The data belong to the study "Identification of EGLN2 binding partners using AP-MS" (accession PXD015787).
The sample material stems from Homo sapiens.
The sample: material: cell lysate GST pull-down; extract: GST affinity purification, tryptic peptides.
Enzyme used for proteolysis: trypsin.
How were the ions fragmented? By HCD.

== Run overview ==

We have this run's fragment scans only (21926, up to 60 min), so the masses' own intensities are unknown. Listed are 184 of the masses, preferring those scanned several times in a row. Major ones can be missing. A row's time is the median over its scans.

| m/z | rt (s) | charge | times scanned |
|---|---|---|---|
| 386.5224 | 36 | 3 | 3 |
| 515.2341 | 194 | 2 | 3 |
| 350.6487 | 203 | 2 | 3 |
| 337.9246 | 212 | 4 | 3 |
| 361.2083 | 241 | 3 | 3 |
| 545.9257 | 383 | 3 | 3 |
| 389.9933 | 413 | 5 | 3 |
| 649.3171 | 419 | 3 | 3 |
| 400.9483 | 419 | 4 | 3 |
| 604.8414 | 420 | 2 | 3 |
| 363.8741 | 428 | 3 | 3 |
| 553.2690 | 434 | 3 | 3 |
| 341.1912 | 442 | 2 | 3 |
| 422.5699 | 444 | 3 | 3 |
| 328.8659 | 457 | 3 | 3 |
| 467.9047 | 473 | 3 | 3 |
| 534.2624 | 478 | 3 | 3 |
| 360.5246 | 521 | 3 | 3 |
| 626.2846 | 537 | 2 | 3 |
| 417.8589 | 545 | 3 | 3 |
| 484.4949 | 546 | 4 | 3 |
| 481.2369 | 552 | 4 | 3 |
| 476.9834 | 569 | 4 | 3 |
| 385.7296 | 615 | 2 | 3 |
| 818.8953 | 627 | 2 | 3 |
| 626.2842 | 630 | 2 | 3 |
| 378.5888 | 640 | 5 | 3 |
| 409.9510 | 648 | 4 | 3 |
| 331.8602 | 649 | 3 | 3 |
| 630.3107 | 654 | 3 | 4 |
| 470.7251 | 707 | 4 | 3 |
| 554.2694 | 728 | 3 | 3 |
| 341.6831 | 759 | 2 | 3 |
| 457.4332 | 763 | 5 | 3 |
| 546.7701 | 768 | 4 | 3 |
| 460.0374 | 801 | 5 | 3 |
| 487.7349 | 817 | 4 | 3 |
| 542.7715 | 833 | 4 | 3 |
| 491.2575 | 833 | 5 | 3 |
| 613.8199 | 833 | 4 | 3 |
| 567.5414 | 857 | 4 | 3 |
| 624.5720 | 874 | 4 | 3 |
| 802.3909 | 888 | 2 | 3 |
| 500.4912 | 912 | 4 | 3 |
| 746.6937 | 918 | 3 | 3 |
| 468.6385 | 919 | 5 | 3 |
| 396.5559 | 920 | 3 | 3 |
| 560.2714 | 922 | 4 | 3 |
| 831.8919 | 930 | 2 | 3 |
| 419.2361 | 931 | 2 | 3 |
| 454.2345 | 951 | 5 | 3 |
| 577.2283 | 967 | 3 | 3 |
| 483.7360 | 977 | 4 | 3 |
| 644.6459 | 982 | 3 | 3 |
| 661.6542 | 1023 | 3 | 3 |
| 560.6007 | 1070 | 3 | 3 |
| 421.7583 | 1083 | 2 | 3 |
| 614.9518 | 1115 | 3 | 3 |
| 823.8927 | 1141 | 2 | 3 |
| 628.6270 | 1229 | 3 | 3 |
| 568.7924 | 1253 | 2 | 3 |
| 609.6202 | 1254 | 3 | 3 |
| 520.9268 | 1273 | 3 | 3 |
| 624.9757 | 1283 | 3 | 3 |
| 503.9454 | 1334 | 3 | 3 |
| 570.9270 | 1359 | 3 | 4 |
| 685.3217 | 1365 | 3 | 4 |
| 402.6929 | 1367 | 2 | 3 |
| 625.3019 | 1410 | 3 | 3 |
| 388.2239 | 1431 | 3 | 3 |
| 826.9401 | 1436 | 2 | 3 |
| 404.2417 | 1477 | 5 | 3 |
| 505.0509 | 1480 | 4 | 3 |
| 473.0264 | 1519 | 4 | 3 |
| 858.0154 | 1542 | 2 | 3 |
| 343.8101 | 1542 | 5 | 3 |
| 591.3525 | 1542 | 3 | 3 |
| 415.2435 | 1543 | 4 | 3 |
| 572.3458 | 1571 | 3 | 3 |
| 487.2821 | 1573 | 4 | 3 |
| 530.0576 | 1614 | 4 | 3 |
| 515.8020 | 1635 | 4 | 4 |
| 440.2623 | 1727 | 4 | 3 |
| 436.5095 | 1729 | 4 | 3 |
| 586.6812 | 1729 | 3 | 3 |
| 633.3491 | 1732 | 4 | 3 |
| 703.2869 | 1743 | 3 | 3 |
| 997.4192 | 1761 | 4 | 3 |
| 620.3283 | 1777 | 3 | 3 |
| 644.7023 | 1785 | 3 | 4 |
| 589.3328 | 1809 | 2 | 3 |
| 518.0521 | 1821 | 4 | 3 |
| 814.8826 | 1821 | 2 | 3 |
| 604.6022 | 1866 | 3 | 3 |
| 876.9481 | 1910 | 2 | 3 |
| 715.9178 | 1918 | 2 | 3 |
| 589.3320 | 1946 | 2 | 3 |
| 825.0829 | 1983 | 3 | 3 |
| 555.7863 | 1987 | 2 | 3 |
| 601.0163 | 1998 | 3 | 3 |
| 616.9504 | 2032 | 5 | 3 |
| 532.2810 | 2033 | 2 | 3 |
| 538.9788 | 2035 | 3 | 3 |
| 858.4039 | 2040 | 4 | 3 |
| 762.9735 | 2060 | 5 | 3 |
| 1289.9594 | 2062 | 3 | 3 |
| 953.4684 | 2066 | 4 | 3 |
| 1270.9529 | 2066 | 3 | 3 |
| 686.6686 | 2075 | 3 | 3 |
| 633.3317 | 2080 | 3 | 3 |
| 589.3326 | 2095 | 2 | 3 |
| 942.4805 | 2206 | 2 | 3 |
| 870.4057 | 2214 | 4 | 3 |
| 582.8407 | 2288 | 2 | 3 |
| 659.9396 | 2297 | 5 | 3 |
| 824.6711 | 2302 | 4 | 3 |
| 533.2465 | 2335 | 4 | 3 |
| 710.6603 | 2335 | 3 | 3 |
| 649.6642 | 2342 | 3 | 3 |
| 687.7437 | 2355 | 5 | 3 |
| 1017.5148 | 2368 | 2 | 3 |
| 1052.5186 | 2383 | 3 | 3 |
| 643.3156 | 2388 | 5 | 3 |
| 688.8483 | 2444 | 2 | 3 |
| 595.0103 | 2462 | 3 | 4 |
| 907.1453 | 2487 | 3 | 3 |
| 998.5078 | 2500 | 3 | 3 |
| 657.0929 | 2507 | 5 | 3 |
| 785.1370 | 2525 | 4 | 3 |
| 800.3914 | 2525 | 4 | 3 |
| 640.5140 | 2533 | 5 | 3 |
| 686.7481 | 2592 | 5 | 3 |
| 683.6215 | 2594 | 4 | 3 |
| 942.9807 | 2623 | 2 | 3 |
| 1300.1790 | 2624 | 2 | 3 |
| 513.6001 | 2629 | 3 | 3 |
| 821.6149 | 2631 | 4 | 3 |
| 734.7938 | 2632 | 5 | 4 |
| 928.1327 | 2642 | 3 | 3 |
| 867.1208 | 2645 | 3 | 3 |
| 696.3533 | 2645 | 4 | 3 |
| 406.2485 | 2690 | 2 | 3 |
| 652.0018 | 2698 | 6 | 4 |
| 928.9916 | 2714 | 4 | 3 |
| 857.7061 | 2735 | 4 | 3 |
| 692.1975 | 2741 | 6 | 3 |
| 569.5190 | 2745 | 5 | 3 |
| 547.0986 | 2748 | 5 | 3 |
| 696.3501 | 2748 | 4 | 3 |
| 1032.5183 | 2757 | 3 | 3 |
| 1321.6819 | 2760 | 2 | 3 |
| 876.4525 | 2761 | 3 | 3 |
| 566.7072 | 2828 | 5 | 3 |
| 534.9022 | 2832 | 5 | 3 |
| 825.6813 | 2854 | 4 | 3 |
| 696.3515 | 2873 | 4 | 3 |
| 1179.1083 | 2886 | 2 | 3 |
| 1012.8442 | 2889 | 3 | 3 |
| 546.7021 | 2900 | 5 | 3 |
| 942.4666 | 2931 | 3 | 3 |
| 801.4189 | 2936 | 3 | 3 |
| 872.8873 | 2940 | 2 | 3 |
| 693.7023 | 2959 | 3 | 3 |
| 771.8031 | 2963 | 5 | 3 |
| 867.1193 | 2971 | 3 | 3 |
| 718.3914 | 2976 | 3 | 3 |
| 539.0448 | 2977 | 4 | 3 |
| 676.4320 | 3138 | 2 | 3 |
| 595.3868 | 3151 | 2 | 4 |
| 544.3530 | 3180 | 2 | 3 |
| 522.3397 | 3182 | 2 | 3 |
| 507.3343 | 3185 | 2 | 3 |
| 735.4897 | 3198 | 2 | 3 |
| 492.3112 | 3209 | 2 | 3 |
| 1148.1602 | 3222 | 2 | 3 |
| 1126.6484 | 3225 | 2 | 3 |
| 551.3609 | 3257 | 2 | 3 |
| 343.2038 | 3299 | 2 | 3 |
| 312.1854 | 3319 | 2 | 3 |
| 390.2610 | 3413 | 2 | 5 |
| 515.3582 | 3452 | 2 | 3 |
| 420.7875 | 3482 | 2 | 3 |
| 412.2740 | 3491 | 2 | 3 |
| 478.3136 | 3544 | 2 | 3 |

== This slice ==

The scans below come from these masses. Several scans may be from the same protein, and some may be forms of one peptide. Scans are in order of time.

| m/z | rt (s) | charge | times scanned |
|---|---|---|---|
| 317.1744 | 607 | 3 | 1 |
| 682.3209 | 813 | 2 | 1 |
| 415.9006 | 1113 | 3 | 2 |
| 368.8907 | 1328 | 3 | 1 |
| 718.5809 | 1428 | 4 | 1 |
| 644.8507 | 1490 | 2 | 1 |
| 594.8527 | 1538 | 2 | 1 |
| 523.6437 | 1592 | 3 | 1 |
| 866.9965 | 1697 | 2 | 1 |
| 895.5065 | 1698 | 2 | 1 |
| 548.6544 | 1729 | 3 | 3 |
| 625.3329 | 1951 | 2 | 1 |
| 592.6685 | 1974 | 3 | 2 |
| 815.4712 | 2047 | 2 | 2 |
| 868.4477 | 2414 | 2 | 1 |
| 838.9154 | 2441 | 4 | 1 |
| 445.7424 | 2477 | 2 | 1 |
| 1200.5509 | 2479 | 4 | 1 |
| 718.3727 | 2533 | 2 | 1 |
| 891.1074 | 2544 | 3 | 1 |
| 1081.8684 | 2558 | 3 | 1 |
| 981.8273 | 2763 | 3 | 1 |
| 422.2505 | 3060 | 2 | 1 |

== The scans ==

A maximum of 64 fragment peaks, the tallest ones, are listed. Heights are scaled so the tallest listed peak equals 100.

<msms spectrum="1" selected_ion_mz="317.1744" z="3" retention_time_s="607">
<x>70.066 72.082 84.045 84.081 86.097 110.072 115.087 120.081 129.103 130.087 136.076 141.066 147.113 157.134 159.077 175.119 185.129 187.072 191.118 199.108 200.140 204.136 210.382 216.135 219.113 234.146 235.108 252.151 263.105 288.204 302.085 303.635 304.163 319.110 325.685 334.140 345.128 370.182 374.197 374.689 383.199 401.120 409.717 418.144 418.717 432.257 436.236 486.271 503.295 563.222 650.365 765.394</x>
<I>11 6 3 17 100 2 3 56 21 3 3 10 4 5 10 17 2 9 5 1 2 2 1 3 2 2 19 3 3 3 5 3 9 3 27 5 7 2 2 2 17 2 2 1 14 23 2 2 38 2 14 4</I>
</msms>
Peptide: LADFAKER
Probability: 99%
Protein: Adenylosuccinate lyase (ADSL, P30566)
Fragment matches: y1 = 175.119; y2 = 304.163; y3 = 432.257; y4 = 503.295; y4 2+ = 252.151; y5 = 650.365; y5 2+ = 325.685; y6 = 765.394; y6 2+ = 383.199; y7 2+ = 418.717; b2 = 185.129; y4-NH3 = 486.271; y6-H2O 2+ = 374.197; y6-NH3 2+ = 374.689; y7-H2O 2+ = 409.717; a2 = 157.134; int AD-CO = 159.077; int AD = 187.072; int FA-CO = 191.118; int AK = 200.140; int FA = 219.113; int DF-CO = 235.108; int DF = 263.105; int ADF = 334.140; imm E-H2O = 84.045; imm K-NH3 = 84.081; imm L/I = 86.097; imm F = 120.081

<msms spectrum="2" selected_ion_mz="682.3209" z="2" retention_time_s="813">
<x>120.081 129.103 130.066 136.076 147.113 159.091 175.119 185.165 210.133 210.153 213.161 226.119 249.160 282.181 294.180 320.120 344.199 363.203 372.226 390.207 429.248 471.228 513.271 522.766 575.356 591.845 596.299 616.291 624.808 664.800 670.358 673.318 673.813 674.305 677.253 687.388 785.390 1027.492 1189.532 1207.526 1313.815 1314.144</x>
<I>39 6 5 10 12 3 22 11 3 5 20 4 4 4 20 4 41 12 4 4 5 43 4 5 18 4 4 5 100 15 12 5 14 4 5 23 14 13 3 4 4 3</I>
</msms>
Peptide: not identified

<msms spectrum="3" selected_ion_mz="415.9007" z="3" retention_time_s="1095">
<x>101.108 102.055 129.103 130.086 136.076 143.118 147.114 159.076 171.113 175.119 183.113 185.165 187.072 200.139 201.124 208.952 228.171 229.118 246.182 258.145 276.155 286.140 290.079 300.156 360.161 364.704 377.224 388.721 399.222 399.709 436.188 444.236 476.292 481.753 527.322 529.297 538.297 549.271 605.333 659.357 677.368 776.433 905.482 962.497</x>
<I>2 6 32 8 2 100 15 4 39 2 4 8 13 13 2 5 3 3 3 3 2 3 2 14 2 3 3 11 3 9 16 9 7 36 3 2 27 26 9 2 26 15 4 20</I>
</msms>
Peptide: AVLGEVKLC(+57.02)EK
Probability: 99%
Protein: Elongation factor 1-gamma (EEF1G, P26641)
Fragment matches: y1 = 147.114; y2 = 276.155; y3 = 436.188; y4 = 549.271; y5 = 677.368; y6 = 776.433; y6 2+ = 388.721; y7 = 905.482; y8 = 962.497; y8 2+ = 481.753; y9 2+ = 538.297; b2 = 171.113; y1-H2O = 129.103; y1-NH3 = 130.086; y2-H2O = 258.145; y5-H2O = 659.357; y7-H2O 2+ = 444.236; y9-H2O 2+ = 529.297; a2 = 143.118; int GE-CO = 159.076; int GE = 187.072; int EV-CO = 201.124; int VK = 228.171; int EV = 229.118; int GEV = 286.140; int C(+57.02)E = 290.079; int LGE = 300.156; int VLGE = 399.222; imm K = 101.108; imm E = 102.055

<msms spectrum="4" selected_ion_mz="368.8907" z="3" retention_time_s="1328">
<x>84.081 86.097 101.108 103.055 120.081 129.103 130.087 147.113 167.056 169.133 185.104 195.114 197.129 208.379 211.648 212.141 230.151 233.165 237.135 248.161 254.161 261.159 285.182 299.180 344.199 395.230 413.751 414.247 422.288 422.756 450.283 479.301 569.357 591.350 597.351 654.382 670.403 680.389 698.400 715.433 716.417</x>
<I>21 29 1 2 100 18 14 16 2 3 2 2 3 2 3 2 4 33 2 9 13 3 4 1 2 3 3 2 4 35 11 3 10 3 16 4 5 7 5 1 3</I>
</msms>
Peptide: FLPRPVFTK
Probability: 99%
Protein: Glutathione S-transferase Mu 2 (GSTM2, P28161)
Fragment matches: y1 = 147.113; y2 = 248.161; y3 = 395.230; y5 = 591.350; y7 2+ = 422.756; y8 2+ = 479.301; b2 = 261.159; y1-H2O = 129.103; y1-NH3 = 130.087; y2-H2O = 230.151; y7-H2O 2+ = 413.751; y7-NH3 2+ = 414.247; a2 = 233.165; int PV-CO = 169.133; int PV = 197.129; int PR = 254.161; int PVF = 344.199; int PRPV = 450.283; int PRPVF = 597.351; int PRPVFT = 698.400; imm K-NH3 = 84.081; imm L/I = 86.097; imm K = 101.108; imm F = 120.081

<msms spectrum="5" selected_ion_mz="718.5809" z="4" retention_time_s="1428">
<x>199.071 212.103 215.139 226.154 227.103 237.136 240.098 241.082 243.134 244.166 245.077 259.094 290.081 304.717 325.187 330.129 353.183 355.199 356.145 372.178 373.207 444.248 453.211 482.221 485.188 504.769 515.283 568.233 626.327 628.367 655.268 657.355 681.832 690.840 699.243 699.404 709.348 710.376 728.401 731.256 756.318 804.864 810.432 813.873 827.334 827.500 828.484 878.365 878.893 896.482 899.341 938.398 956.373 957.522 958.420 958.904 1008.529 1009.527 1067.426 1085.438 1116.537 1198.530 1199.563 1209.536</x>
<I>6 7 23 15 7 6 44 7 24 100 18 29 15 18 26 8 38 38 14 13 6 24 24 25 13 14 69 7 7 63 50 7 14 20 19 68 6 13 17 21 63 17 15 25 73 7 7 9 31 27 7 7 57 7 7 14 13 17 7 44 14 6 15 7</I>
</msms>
Peptide: EEKKAAAPAPEEEMDEC(+57.02)EQALAAEPK
Probability: 99%
Protein: Elongation factor 1-gamma (EEF1G, P26641)
Fragment matches: y2 = 244.166; y3 = 373.207; y4 = 444.248; y6 = 628.367; y7 = 699.404; y10 = 1116.537; b2 = 259.094; b4 = 515.283; b6 = 657.355; b7 = 728.401; b9 = 896.482; b12 2+ = 626.327; b13 2+ = 690.840; b15 2+ = 813.873; b17 2+ = 958.420; y2-H2O = 226.154; y3-H2O = 355.199; y8-NH3 = 810.432; b2-H2O = 241.082; b7-H2O = 710.376; b13-H2O 2+ = 681.832; b15-H2O 2+ = 804.864; int PE = 227.103; int DE = 245.077; int EC(+57.02) = 290.081; int PEE = 356.145; int PEEE = 485.188; int PEEEMD = 731.256

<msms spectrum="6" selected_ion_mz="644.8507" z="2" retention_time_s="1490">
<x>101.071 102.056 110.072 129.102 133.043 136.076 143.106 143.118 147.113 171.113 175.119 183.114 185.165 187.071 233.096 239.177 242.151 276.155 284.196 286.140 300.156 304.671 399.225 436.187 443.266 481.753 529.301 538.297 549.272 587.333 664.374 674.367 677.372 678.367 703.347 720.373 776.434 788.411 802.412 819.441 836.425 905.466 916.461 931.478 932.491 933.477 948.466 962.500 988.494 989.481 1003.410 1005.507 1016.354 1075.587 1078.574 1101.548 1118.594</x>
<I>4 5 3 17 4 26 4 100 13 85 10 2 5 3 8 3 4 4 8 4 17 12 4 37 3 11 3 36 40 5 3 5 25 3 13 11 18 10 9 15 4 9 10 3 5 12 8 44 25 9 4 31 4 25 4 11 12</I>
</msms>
Relative to scan 3, the neutral mass is about 43.01 Da heavier. Recurring here: scan 3's b2, y1, y2, y3 and y4. Shifted by that mass: that scan's y5 to 720.373, y6 to 819.441, y8 to 1005.507.
Peptide: AVLGEVK(+43.01)LC(+57.02)EK
Probability: 70%
Alternative assignments: (+43.01)-AVLGEVKLC(+57.02)EK (prob. 15%)
Protein: Elongation factor 1-gamma (EEF1G, P26641)
Fragment matches for the first candidate: y1 = 147.113; y2 = 276.155; y3 = 436.187; y4 = 549.272; y5 = 720.373; y6 = 819.441; y8 = 1005.507; y9 = 1118.594; b2 = 171.113; b3 = 284.196; y1-H2O = 129.102; y5-NH3 = 703.347; y6-NH3 = 802.412; y9-NH3 = 1101.548; a2 = 143.118; int GE = 187.071; int GEV = 286.140; int LGE = 300.156; int VLGE = 399.225; imm E = 102.056; imm C(cam) = 133.043

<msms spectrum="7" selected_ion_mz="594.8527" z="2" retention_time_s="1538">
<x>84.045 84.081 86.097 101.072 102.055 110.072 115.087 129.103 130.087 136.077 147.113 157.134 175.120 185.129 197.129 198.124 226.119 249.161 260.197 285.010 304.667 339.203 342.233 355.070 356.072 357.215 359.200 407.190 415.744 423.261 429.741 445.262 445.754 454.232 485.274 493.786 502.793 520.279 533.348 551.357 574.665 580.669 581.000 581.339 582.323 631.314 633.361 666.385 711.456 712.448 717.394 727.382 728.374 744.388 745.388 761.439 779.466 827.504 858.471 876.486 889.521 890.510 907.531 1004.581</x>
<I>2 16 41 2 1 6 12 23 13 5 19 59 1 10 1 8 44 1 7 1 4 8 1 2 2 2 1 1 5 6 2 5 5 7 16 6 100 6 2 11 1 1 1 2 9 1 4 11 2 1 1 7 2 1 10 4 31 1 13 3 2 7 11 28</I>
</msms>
Peptide: AIPQIDKYLK
Probability: 99%
Protein: Glutathione S-transferase class-mu 26 kDa isozyme (P08515, Schistosoma japonicum)
Fragment matches: y1 = 147.113; y2 = 260.197; y3 = 423.261; y4 = 551.357; y5 = 666.385; y6 = 779.466; y7 = 907.531; y8 = 1004.581; y8 2+ = 502.793; b2 = 185.129; y1-H2O = 129.103; y1-NH3 = 130.087; y4-H2O = 533.348; y7-H2O = 889.521; y7-H2O 2+ = 445.262; y7-NH3 2+ = 445.754; y8-H2O 2+ = 493.786; a2 = 157.134; int PQ-CO = 198.124; int PQ = 226.119; int IPQ = 339.203; int IDK = 357.215; int DKY = 407.190; int PQID = 454.232; int QIDK = 485.274; int IDKY = 520.279; int PQIDK = 582.323; int PQIDKY = 745.388; imm Q-NH3 = 84.045; imm K-NH3 = 84.081; imm L/I = 86.097; imm Q = 101.072; imm Y = 136.077

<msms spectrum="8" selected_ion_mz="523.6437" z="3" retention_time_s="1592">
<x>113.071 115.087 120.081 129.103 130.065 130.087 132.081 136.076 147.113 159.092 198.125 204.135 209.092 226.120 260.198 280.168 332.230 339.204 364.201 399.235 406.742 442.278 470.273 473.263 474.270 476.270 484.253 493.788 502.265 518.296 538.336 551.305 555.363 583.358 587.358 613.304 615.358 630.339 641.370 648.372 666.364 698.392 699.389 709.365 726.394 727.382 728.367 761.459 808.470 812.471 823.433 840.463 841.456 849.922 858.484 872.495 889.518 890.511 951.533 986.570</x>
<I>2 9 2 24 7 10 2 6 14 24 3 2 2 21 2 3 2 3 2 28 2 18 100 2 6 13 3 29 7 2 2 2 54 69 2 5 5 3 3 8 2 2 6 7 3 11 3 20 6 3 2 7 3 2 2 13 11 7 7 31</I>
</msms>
Peptide: RIEAIPQID(-18.01)KYLK
Probability: 85%
Protein: Glutathione S-transferase class-mu 26 kDa isozyme (P08515, Schistosoma japonicum)
Fragment matches: y1 = 147.113; y2 = 260.198; y5 = 648.372; y6 = 761.459; y7 = 889.518; y8 = 986.570; y8 2+ = 493.788; b3 = 399.235; b4 = 470.273; b5 = 583.358; b7 = 808.470; y1-H2O = 129.103; y1-NH3 = 130.087; y7-NH3 = 872.495; y11-H2O 2+ = 641.370; a4 = 442.278; a5 = 555.363; int PQ-CO = 198.125; int PQ = 226.120; int IPQ = 339.204; int ID(-18.01)KY = 502.265; int PQID(-18.01)KY = 727.382; imm Y = 136.076

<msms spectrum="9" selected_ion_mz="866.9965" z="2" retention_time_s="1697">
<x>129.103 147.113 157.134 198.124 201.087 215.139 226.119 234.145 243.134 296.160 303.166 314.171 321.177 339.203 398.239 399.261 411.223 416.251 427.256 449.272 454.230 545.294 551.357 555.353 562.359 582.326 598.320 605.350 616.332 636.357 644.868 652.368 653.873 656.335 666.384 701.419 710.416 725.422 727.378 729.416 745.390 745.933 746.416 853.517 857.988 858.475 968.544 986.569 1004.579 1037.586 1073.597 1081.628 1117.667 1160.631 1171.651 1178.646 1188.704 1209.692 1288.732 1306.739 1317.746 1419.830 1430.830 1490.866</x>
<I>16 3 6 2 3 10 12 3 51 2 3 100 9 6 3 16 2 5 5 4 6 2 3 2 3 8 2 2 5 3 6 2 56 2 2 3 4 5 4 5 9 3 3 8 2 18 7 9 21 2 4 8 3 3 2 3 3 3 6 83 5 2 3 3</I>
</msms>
Peptide: IEAIPQIDKYLKSSK
Probability: 99%
Protein: Glutathione S-transferase class-mu 26 kDa isozyme (P08515, Schistosoma japonicum)
Fragment matches: y1 = 147.113; y2 = 234.145; y3 = 321.177; y4 = 449.272; y5 = 562.359; y6 = 725.422; y7 = 853.517; y8 = 968.544; y9 = 1081.628; y10 = 1209.692; y10 2+ = 605.350; y11 = 1306.739; y11 2+ = 653.873; y12 = 1419.830; y12 2+ = 710.416; y13 = 1490.866; y13 2+ = 745.933; b2 = 243.134; b3 = 314.171; b4 = 427.256; b6 = 652.368; y1-H2O = 129.103; y3-H2O = 303.166; y11-H2O = 1288.732; y11-H2O 2+ = 644.868; b3-H2O = 296.160; a2 = 215.139; a4 = 399.261; prec-H2O 2+ = 857.988; int PQ-CO = 198.124; int EA = 201.087; int PQ = 226.119; int IPQ = 339.203; int EAIP = 411.223; int LKSS = 416.251; int PQID = 454.230; int PQIDK = 582.326; int PQIDKY = 745.390

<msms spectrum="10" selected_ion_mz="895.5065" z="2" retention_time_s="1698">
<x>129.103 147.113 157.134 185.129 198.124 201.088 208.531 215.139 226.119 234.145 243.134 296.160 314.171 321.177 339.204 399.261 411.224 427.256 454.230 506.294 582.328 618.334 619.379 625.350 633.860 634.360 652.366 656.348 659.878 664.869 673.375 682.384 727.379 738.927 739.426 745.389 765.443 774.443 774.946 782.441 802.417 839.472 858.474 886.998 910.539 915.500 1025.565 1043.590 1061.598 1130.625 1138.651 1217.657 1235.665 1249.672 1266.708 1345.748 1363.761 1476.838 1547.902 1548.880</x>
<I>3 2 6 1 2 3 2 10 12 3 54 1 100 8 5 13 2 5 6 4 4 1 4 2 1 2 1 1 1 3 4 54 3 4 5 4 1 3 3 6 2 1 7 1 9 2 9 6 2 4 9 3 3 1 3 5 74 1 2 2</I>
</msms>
Compared with scan 9, the neutral mass is about 57.02 Da heavier. Recurring here: scan 9's b2, b3, b4, b6, y1, y2 and y3. Shifted by that mass: scan 9's y4 to 506.294, y5 to 619.379, y6 to 782.441, y7 to 910.539, y8 to 1025.565.
Peptide: IEAIPQIDKYLK(+57.02)SSK
Probability: 75%
Protein: Glutathione S-transferase class-mu 26 kDa isozyme (P08515, Schistosoma japonicum), if the peptide is right
Fragment matches: y1 = 147.113; y2 = 234.145; y3 = 321.177; y4 = 506.294; y5 = 619.379; y6 = 782.441; y7 = 910.539; y8 = 1025.565; y9 = 1138.651; y10 = 1266.708; y10 2+ = 633.860; y11 = 1363.761; y11 2+ = 682.384; y12 = 1476.838; y12 2+ = 738.927; y13 2+ = 774.443; b2 = 243.134; b3 = 314.171; b4 = 427.256; b6 = 652.366; y1-H2O = 129.103; y10-NH3 = 1249.672; y10-NH3 2+ = 625.350; y11-H2O = 1345.748; y11-H2O 2+ = 673.375; b3-H2O = 296.160; b6-H2O = 634.360; a2 = 215.139; a4 = 399.261; prec-NH3 2+ = 886.998; int AI-CO = 157.134; int AI = 185.129; int PQ-CO = 198.124; int EA = 201.088; int PQ = 226.119; int IPQ = 339.204; int EAIP = 411.224; int PQID = 454.230; int PQIDK = 582.328; int PQIDKY = 745.389; y12 2+ iso1 = 739.426; y13 2+ iso1 = 774.946

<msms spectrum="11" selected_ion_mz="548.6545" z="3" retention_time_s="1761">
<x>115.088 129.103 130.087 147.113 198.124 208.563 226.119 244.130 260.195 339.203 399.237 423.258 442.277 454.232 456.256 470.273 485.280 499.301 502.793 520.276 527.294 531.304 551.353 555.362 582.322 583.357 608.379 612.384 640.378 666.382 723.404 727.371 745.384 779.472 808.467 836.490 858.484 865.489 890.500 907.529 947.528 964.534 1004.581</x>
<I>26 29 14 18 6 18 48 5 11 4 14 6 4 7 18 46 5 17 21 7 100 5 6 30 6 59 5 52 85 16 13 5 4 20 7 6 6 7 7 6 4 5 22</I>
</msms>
Relative to scan 7, the neutral mass is about 455.25 Da heavier. The peaks in common include scan 7's y2, y3, y4, y5, y6, y7, y8 and y8 2+. Moved by the same mass: scan 7's b2 to 640.378 (b5 here).
Peptide: (+57.02)-RIEAIPQIDKYLK
Probability: 55%
Alternative assignments: RIE(+57.02)AIPQIDKYLK (prob. 10%)
Protein: Glutathione S-transferase class-mu 26 kDa isozyme (P08515, Schistosoma japonicum), if the peptide is right
Fragment matches for the first candidate: y1 = 147.113; y2 = 260.195; y3 = 423.258; y4 = 551.353; y5 = 666.382; y6 = 779.472; y7 = 907.529; y8 = 1004.581; y8 2+ = 502.793; b3 = 456.256; b4 = 527.294; b5 = 640.378; b7 = 865.489; y1-H2O = 129.103; y1-NH3 = 130.087; y7-NH3 = 890.500; a4 = 499.301; a5 = 612.384; int PQ-CO = 198.124; int PQ = 226.119; int DK = 244.130; int IPQ = 339.203; int PQID = 454.232; int IDKY = 520.276; int PQIDK = 582.322; int PQIDKY = 745.384

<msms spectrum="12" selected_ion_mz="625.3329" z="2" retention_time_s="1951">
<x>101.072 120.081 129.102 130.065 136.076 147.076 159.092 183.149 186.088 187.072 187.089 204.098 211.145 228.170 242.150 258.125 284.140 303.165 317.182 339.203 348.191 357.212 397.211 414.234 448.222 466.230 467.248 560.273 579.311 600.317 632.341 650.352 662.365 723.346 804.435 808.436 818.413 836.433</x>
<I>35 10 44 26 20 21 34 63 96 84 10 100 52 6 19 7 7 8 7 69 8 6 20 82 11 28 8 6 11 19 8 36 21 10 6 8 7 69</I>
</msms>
Peptide: SSKYIAWPLQG
Probability: 99%
Protein: Glutathione S-transferase class-mu 26 kDa isozyme (P08515, Schistosoma japonicum)
Fragment matches: y2 = 204.098; y3 = 317.182; y4 = 414.234; y5 = 600.317; b3 = 303.165; b4 = 466.230; b5 = 579.311; b6 = 650.352; b7 = 836.433; b8 2+ = 467.248; y2-H2O = 186.088; y2-NH3 = 187.072; y4-NH3 = 397.211; b4-H2O = 448.222; b6-H2O = 632.341; b7-H2O = 818.413; a2 = 147.076; a7 = 808.436; int PL-CO = 183.149; int PL = 211.145; int LQ = 242.150; int AW = 258.125; int WP = 284.140; int PLQ = 339.203; int YIA = 348.191; imm Q = 101.072; imm Y = 136.076; imm W = 159.092; y2-H2O iso1 = 187.089

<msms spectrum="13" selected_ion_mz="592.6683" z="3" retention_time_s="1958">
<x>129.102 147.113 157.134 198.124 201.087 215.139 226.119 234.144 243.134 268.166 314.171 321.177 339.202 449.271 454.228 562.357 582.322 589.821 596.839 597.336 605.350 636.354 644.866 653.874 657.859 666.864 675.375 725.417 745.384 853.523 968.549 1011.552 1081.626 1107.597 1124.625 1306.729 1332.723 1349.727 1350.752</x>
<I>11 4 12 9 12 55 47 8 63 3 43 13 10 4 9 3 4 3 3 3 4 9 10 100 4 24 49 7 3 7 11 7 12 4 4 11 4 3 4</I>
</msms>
Peptide: no confident match

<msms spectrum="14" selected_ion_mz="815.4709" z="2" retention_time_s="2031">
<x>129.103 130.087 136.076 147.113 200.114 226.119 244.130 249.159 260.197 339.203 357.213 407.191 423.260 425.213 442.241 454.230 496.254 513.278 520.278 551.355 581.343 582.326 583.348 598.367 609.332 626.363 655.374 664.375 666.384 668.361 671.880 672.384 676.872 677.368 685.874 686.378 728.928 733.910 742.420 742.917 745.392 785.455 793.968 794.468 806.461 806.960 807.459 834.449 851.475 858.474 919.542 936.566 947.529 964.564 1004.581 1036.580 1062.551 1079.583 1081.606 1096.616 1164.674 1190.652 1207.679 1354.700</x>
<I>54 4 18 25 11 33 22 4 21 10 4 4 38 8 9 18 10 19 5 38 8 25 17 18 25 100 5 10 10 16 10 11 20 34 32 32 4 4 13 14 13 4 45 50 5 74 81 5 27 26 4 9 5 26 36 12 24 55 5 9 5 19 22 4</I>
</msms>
Relative to scan 7, this peptide measures about 441.24 Da heavier. Shared peaks include that scan's y1, y2, y3, y4, y5 and y8. Shifted by that mass: that scan's b2 to 626.363 (b5 here).
Peptide: (+43.01)-RIEAIPQIDKYLK
Probability: 65%
Protein: Glutathione S-transferase class-mu 26 kDa isozyme (P08515, Schistosoma japonicum), if the peptide is right
Fragment matches: y1 = 147.113; y2 = 260.197; y3 = 423.260; y4 = 551.355; y5 = 666.384; y8 = 1004.581; b1 = 200.114; b3 = 442.241; b4 = 513.278; b5 = 626.363; b7 = 851.475; b8 = 964.564; b9 = 1079.583; b10 = 1207.679; b11 2+ = 685.874; b12 2+ = 742.420; y1-H2O = 129.103; y1-NH3 = 130.087; b3-NH3 = 425.213; b4-NH3 = 496.254; b5-NH3 = 609.332; b7-NH3 = 834.449; b8-NH3 = 947.529; b9-NH3 = 1062.551; b10-NH3 = 1190.652; b11-H2O 2+ = 676.872; b11-NH3 2+ = 677.368; b12-NH3 2+ = 733.910; a5 = 598.367; a8 = 936.566; prec-H2O 2+ = 806.461; prec-NH3 2+ = 806.960; int PQ = 226.119; int DK = 244.130; int IPQ = 339.203; int IDK = 357.213; int DKY = 407.191; int PQID = 454.230; int IDKY = 520.278; int PQIDK = 582.326; int PQIDKY = 745.392; imm Y = 136.076; b11 2+ iso1 = 686.378; b12 2+ iso1 = 742.917; prec-NH3 2+ iso1 = 807.459

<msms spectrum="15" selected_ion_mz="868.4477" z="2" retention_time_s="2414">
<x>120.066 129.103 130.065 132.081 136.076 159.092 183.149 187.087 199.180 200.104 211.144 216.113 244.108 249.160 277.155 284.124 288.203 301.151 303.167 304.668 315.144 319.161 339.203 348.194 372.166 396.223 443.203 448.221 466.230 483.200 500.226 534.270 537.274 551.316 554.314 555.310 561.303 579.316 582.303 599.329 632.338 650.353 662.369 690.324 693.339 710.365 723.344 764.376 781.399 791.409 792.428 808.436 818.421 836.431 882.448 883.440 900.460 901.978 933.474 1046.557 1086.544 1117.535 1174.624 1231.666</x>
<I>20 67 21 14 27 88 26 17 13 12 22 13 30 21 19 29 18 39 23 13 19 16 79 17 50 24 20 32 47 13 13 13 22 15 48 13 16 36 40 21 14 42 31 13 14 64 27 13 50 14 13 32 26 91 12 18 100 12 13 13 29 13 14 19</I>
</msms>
Relative to scan 12, this peptide measures about 486.23 Da heavier. Shared peaks include scan 12's b3, b4, b5, b6 and b7. Shifted by that mass: scan 12's y2 to 690.324 (y6 here), y4 to 900.460 (y8 here), y5 to 1086.544 (y9 here).
Peptide: SSKYIAWPLQGWQAT
Probability: 99%
Protein: Glutathione S-transferase class-mu 26 kDa isozyme (P08515, Schistosoma japonicum)
Fragment matches: y1 = 120.066; y3 = 319.161; y6 = 690.324; y8 = 900.460; y9 = 1086.544; b3 = 303.167; b4 = 466.230; b5 = 579.316; b6 = 650.353; b7 = 836.431; b8 = 933.474; b9 = 1046.557; b10 = 1174.624; b11 = 1231.666; y3-H2O = 301.151; y8-H2O = 882.448; y8-NH3 = 883.440; b4-H2O = 448.221; b5-H2O = 561.303; b6-H2O = 632.338; b7-H2O = 818.421; a5 = 551.316; a7 = 808.436; int PL-CO = 183.149; int QA = 200.104; int PL = 211.144; int GW-CO = 216.113; int GW = 244.108; int YI-CO = 249.160; int YI = 277.155; int WQ = 315.144; int PLQ = 339.203; int YIA = 348.194; int QGW = 372.166; int PLQG = 396.223; int GWQA = 443.203; int QGWQ = 500.226; int YIAW = 534.270; int PLQGW = 582.303; int PLQGWQ = 710.365; imm Y = 136.076; imm W = 159.092

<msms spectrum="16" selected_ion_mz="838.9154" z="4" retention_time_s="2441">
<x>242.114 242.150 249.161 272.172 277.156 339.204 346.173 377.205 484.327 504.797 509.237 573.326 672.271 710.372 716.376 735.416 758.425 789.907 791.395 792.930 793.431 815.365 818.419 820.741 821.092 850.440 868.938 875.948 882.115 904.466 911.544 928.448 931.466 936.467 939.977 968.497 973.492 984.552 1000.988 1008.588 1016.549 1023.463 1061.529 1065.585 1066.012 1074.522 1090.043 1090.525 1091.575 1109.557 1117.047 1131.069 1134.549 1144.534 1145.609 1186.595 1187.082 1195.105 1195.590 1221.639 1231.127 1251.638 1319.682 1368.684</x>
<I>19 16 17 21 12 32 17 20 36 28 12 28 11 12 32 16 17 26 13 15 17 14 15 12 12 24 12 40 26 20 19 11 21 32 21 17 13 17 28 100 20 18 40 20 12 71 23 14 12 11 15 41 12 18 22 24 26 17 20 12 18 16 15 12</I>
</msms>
Peptide: GTTGTQASFLQLFEGDDHKVEQLDKMVTEK
Probability: 90%
Protein: Adenylosuccinate lyase (ADSL, P30566)
Fragment matches: y3 = 377.205; y6 = 735.416; y7 = 850.440; y9 = 1091.575; y11 = 1319.682; y13 2+ = 792.930; y16 2+ = 936.467; y17 2+ = 1000.988; y18 2+ = 1074.522; y19 2+ = 1131.069; y20 2+ = 1195.105; y21 2+ = 1251.638; y23 2+ = 1368.684; b22 2+ = 1195.590; y18-NH3 2+ = 1066.012; y20-NH3 2+ = 1186.595; b3-H2O = 242.114; y13 2+ iso1 = 793.431

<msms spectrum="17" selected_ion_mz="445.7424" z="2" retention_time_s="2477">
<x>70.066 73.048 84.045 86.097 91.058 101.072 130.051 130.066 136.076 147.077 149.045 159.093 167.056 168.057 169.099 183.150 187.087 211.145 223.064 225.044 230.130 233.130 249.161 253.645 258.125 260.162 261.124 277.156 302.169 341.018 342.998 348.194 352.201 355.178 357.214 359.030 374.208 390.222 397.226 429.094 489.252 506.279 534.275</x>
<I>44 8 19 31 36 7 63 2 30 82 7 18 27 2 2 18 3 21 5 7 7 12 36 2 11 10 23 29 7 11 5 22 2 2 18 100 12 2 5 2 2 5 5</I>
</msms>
Peptide: YIAWPLQ
Probability: 95%
Protein: Glutathione S-transferase class-mu 26 kDa isozyme (P08515, Schistosoma japonicum)
Fragment matches: y1 = 147.077; y2 = 260.162; y3 = 357.214; b2 = 277.156; b3 = 348.194; b4 = 534.275; y1-NH3 = 130.051; a2 = 249.161; a4 = 506.279; int PL-CO = 183.150; int PL = 211.145; int AW-CO = 230.130; int AW = 258.125; int AWP = 355.178; int WPL = 397.226; imm P = 70.066; imm Q-NH3 = 84.045; imm L/I = 86.097; imm Q = 101.072; imm Y = 136.076; imm W = 159.093

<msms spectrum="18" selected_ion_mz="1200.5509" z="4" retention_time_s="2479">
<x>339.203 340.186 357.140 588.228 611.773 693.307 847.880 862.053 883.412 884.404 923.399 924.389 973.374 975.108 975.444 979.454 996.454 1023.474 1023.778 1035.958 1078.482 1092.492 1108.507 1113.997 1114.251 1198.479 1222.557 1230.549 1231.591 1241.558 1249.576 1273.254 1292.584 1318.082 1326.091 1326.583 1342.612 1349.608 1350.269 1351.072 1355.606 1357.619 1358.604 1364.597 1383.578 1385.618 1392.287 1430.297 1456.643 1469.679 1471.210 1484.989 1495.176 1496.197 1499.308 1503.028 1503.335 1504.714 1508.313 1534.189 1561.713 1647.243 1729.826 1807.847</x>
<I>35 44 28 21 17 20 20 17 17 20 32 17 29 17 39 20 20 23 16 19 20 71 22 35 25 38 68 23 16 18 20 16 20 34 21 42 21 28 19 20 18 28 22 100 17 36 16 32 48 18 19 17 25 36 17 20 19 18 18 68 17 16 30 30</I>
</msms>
Peptide: none found

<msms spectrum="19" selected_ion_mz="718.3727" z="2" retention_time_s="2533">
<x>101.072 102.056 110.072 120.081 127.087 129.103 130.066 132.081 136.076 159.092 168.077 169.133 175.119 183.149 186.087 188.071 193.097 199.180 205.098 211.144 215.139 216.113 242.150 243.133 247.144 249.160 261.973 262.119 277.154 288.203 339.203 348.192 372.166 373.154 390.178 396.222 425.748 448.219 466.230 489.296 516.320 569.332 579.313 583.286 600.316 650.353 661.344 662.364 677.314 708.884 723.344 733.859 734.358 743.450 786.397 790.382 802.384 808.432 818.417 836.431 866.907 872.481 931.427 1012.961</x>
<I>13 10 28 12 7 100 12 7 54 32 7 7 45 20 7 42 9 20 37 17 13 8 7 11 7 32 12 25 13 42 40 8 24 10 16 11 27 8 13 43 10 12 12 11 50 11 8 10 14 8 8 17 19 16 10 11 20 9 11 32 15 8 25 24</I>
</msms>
Against scan 12, this peptide measures about 186.08 Da heavier. Shared peaks include scan 12's b4, b5, b6 and b7. Shifted by that mass: scan 12's y2 to 390.178 (y3 here), y4 to 600.316 (y5 here), y5 to 786.397 (y6 here).
Peptide: SSKYIAWPLQGW
Probability: 99%
Protein: Glutathione S-transferase class-mu 26 kDa isozyme (P08515, Schistosoma japonicum)
Fragment matches: y1 = 205.098; y2 = 262.119; y3 = 390.178; y5 = 600.316; y6 = 786.397; b4 = 466.230; b5 = 579.313; b6 = 650.353; b7 = 836.431; y3-H2O = 372.166; y3-NH3 = 373.154; y5-NH3 = 583.286; b4-H2O = 448.219; b7-H2O = 818.417; a7 = 808.432; int PLQ = 339.203; int YIA = 348.192; int PLQG = 396.222; imm Q = 101.072; imm Y = 136.076; imm W = 159.092

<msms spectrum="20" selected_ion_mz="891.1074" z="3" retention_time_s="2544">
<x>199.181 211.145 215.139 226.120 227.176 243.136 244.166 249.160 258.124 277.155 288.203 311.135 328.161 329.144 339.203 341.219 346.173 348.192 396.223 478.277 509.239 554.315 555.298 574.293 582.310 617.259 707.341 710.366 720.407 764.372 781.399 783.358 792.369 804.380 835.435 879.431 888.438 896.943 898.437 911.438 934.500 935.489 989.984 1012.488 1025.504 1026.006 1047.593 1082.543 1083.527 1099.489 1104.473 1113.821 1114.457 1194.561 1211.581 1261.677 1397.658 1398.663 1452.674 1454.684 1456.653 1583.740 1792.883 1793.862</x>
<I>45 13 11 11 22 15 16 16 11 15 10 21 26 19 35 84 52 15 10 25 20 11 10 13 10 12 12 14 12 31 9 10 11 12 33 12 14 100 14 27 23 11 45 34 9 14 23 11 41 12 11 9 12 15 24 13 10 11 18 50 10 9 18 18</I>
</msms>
Peptide: SSK(+43.01)YIAWPLQGWQATFGGGDHPPK
Probability: 90%
Protein: Glutathione S-transferase class-mu 26 kDa isozyme (P08515, Schistosoma japonicum)
Fragment matches: y2 = 244.166; y3 = 341.219; y4 = 478.277; y7 = 707.341; y8 = 764.372; y9 = 911.438; y10 = 1012.488; y11 = 1083.527; y12 = 1211.581; y13 = 1397.658; y14 = 1454.684; y17 = 1792.883; y17 2+ = 896.943; y18 2+ = 989.984; y19 2+ = 1025.504; b3 = 346.173; b4 = 509.239; b7 = 879.431; y12-NH3 = 1194.561; y15-NH3 2+ = 783.358; y17-NH3 2+ = 888.438; b3-H2O = 328.161; b3-NH3 = 329.144; int PL = 211.145; int YI-CO = 249.160; int AW = 258.124; int YI = 277.155; int PLQ = 339.203; int YIA = 348.192; int PLQG = 396.223; int PLQGWQ = 710.366; y19 2+ iso1 = 1026.006; y13 iso1 = 1398.663

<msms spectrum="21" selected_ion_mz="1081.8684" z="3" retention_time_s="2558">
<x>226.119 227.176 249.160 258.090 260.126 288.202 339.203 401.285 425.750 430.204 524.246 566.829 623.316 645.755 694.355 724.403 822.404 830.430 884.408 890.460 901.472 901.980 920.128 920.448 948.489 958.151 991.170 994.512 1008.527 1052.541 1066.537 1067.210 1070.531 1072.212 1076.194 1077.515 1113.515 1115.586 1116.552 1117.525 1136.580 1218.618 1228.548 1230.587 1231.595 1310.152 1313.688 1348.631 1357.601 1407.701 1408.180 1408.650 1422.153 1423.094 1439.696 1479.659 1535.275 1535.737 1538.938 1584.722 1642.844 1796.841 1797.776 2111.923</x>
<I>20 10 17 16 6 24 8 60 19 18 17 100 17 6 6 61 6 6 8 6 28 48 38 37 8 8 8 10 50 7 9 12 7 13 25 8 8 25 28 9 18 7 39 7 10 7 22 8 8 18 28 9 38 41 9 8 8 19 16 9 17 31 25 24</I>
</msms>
Peptide: SGERPVTAGEEDEQVPDSIDAREIFDLIR
Probability: 90%
Protein: Cytosolic iron-sulfur assembly component 2B (CIAO2B, Q9Y3D0)
Fragment matches: y2 = 288.202; y3 = 401.285; y9 2+ = 566.829; y12 2+ = 724.403; y14 2+ = 830.430; y17 2+ = 1008.527; y25 2+ = 1407.701; b4 = 430.204; b11 = 1113.515; b12 = 1228.548; b13 = 1357.601; b15 = 1584.722; b20 = 2111.923; b26 2+ = 1422.153; y14-NH3 = 1642.844; prec-NH3 3+ = 1076.194; int LI = 227.176

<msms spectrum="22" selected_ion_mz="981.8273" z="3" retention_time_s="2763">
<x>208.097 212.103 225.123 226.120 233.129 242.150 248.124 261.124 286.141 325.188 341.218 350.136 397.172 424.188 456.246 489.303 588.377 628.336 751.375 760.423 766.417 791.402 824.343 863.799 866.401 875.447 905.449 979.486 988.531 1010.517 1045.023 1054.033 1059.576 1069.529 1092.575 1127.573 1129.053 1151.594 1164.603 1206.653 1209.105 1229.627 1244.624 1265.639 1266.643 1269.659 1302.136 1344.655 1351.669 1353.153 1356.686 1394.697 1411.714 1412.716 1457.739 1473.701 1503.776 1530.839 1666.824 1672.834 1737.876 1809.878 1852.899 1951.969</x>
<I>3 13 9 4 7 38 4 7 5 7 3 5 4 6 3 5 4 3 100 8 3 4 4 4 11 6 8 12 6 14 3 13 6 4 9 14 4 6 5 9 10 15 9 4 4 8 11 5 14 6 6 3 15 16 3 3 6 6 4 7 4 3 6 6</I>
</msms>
Peptide: IQVDAYFSPIHSQLDHLLDPSSFTGR
Probability: 99%
Protein: Adenylosuccinate lyase (ADSL, P30566)
Fragment matches: y7 = 751.375; y8 = 866.401; y9 = 979.486; y10 = 1092.575; y11 = 1229.627; y12 = 1344.655; y13 = 1457.739; y15 = 1672.834; y16 = 1809.878; y16 2+ = 905.449; y18 2+ = 1010.517; y19 2+ = 1054.033; y20 2+ = 1127.573; y21 2+ = 1209.105; y22 2+ = 1244.624; y23 2+ = 1302.136; y24 2+ = 1351.669; b2 = 242.150; b3 = 341.218; b4 = 456.246; b24 2+ = 1356.686; y19-H2O 2+ = 1045.023; b2-NH3 = 225.123; b14-H2O 2+ = 791.402; int VDA = 286.141; int DAY = 350.136

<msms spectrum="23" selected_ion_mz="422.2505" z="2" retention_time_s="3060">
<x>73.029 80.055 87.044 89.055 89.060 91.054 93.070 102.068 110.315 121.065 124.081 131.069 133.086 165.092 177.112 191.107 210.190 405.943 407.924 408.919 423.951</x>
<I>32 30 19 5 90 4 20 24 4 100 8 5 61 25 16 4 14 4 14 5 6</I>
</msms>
Peptide: no peptide assigned

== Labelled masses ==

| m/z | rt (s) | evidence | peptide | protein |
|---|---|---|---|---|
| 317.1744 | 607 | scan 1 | LADFAKER | ADSL |
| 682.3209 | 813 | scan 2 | unassigned | - |
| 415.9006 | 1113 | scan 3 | AVLGEVKLC(+57.02)EK | EEF1G |
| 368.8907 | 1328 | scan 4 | FLPRPVFTK | GSTM2 |
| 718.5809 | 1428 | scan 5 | EEKKAAAPAPEEEMDEC(+57.02)EQALAAEPK | EEF1G |
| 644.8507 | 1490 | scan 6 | AVLGEVK(+43.01)LC(+57.02)EK (site uncertain) | EEF1G |
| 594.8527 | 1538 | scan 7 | AIPQIDKYLK | Glutathione S-transferase class-mu 26 kDa isozyme (P08515) |
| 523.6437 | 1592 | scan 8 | RIEAIPQID(-18.01)KYLK | Glutathione S-transferase class-mu 26 kDa isozyme (P08515) |
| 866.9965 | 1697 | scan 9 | IEAIPQIDKYLKSSK | Glutathione S-transferase class-mu 26 kDa isozyme (P08515) |
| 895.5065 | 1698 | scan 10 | IEAIPQIDKYLK(+57.02)SSK (uncertain) | Glutathione S-transferase class-mu 26 kDa isozyme (P08515), if the peptide is right |
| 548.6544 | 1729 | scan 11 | (+57.02)-RIEAIPQIDKYLK (uncertain) | Glutathione S-transferase class-mu 26 kDa isozyme (P08515), if the peptide is right |
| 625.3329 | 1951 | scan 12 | SSKYIAWPLQG | Glutathione S-transferase class-mu 26 kDa isozyme (P08515) |
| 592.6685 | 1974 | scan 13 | unassigned | - |
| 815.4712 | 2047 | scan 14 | (+43.01)-RIEAIPQIDKYLK (uncertain) | Glutathione S-transferase class-mu 26 kDa isozyme (P08515), if the peptide is right |
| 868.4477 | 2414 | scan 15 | SSKYIAWPLQGWQAT | Glutathione S-transferase class-mu 26 kDa isozyme (P08515) |
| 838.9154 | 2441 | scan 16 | GTTGTQASFLQLFEGDDHKVEQLDKMVTEK | ADSL |
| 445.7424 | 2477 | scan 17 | YIAWPLQ | Glutathione S-transferase class-mu 26 kDa isozyme (P08515) |
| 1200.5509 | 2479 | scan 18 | unassigned | - |
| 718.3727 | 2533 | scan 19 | SSKYIAWPLQGW | Glutathione S-transferase class-mu 26 kDa isozyme (P08515) |
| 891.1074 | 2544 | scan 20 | SSK(+43.01)YIAWPLQGWQATFGGGDHPPK | Glutathione S-transferase class-mu 26 kDa isozyme (P08515) |
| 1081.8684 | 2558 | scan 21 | SGERPVTAGEEDEQVPDSIDAREIFDLIR | CIAO2B |
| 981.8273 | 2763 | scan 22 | IQVDAYFSPIHSQLDHLLDPSSFTGR | ADSL |
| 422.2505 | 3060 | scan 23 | unassigned | - |

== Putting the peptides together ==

- Scans 1, 16 and 22: 3 peptides of Adenylosuccinate lyase (ADSL, P30566). These scans cover residues 142-149, 200-229 and 427-452 of its 484 residues.
- Scans 3, 5 and 6: 2 peptides of Elongation factor 1-gamma (EEF1G, P26641). These scans cover residues 202-212 and 250-275 of its 437 residues.
- Scans 7, 8, 9, 12, 15, 17, 19 and 20: 8 peptides of Glutathione S-transferase class-mu 26 kDa isozyme (P08515, Schistosoma japonicum). These scans cover residues 182-218 of its 218 residues. Scans 10, 11 and 14 may belong here too.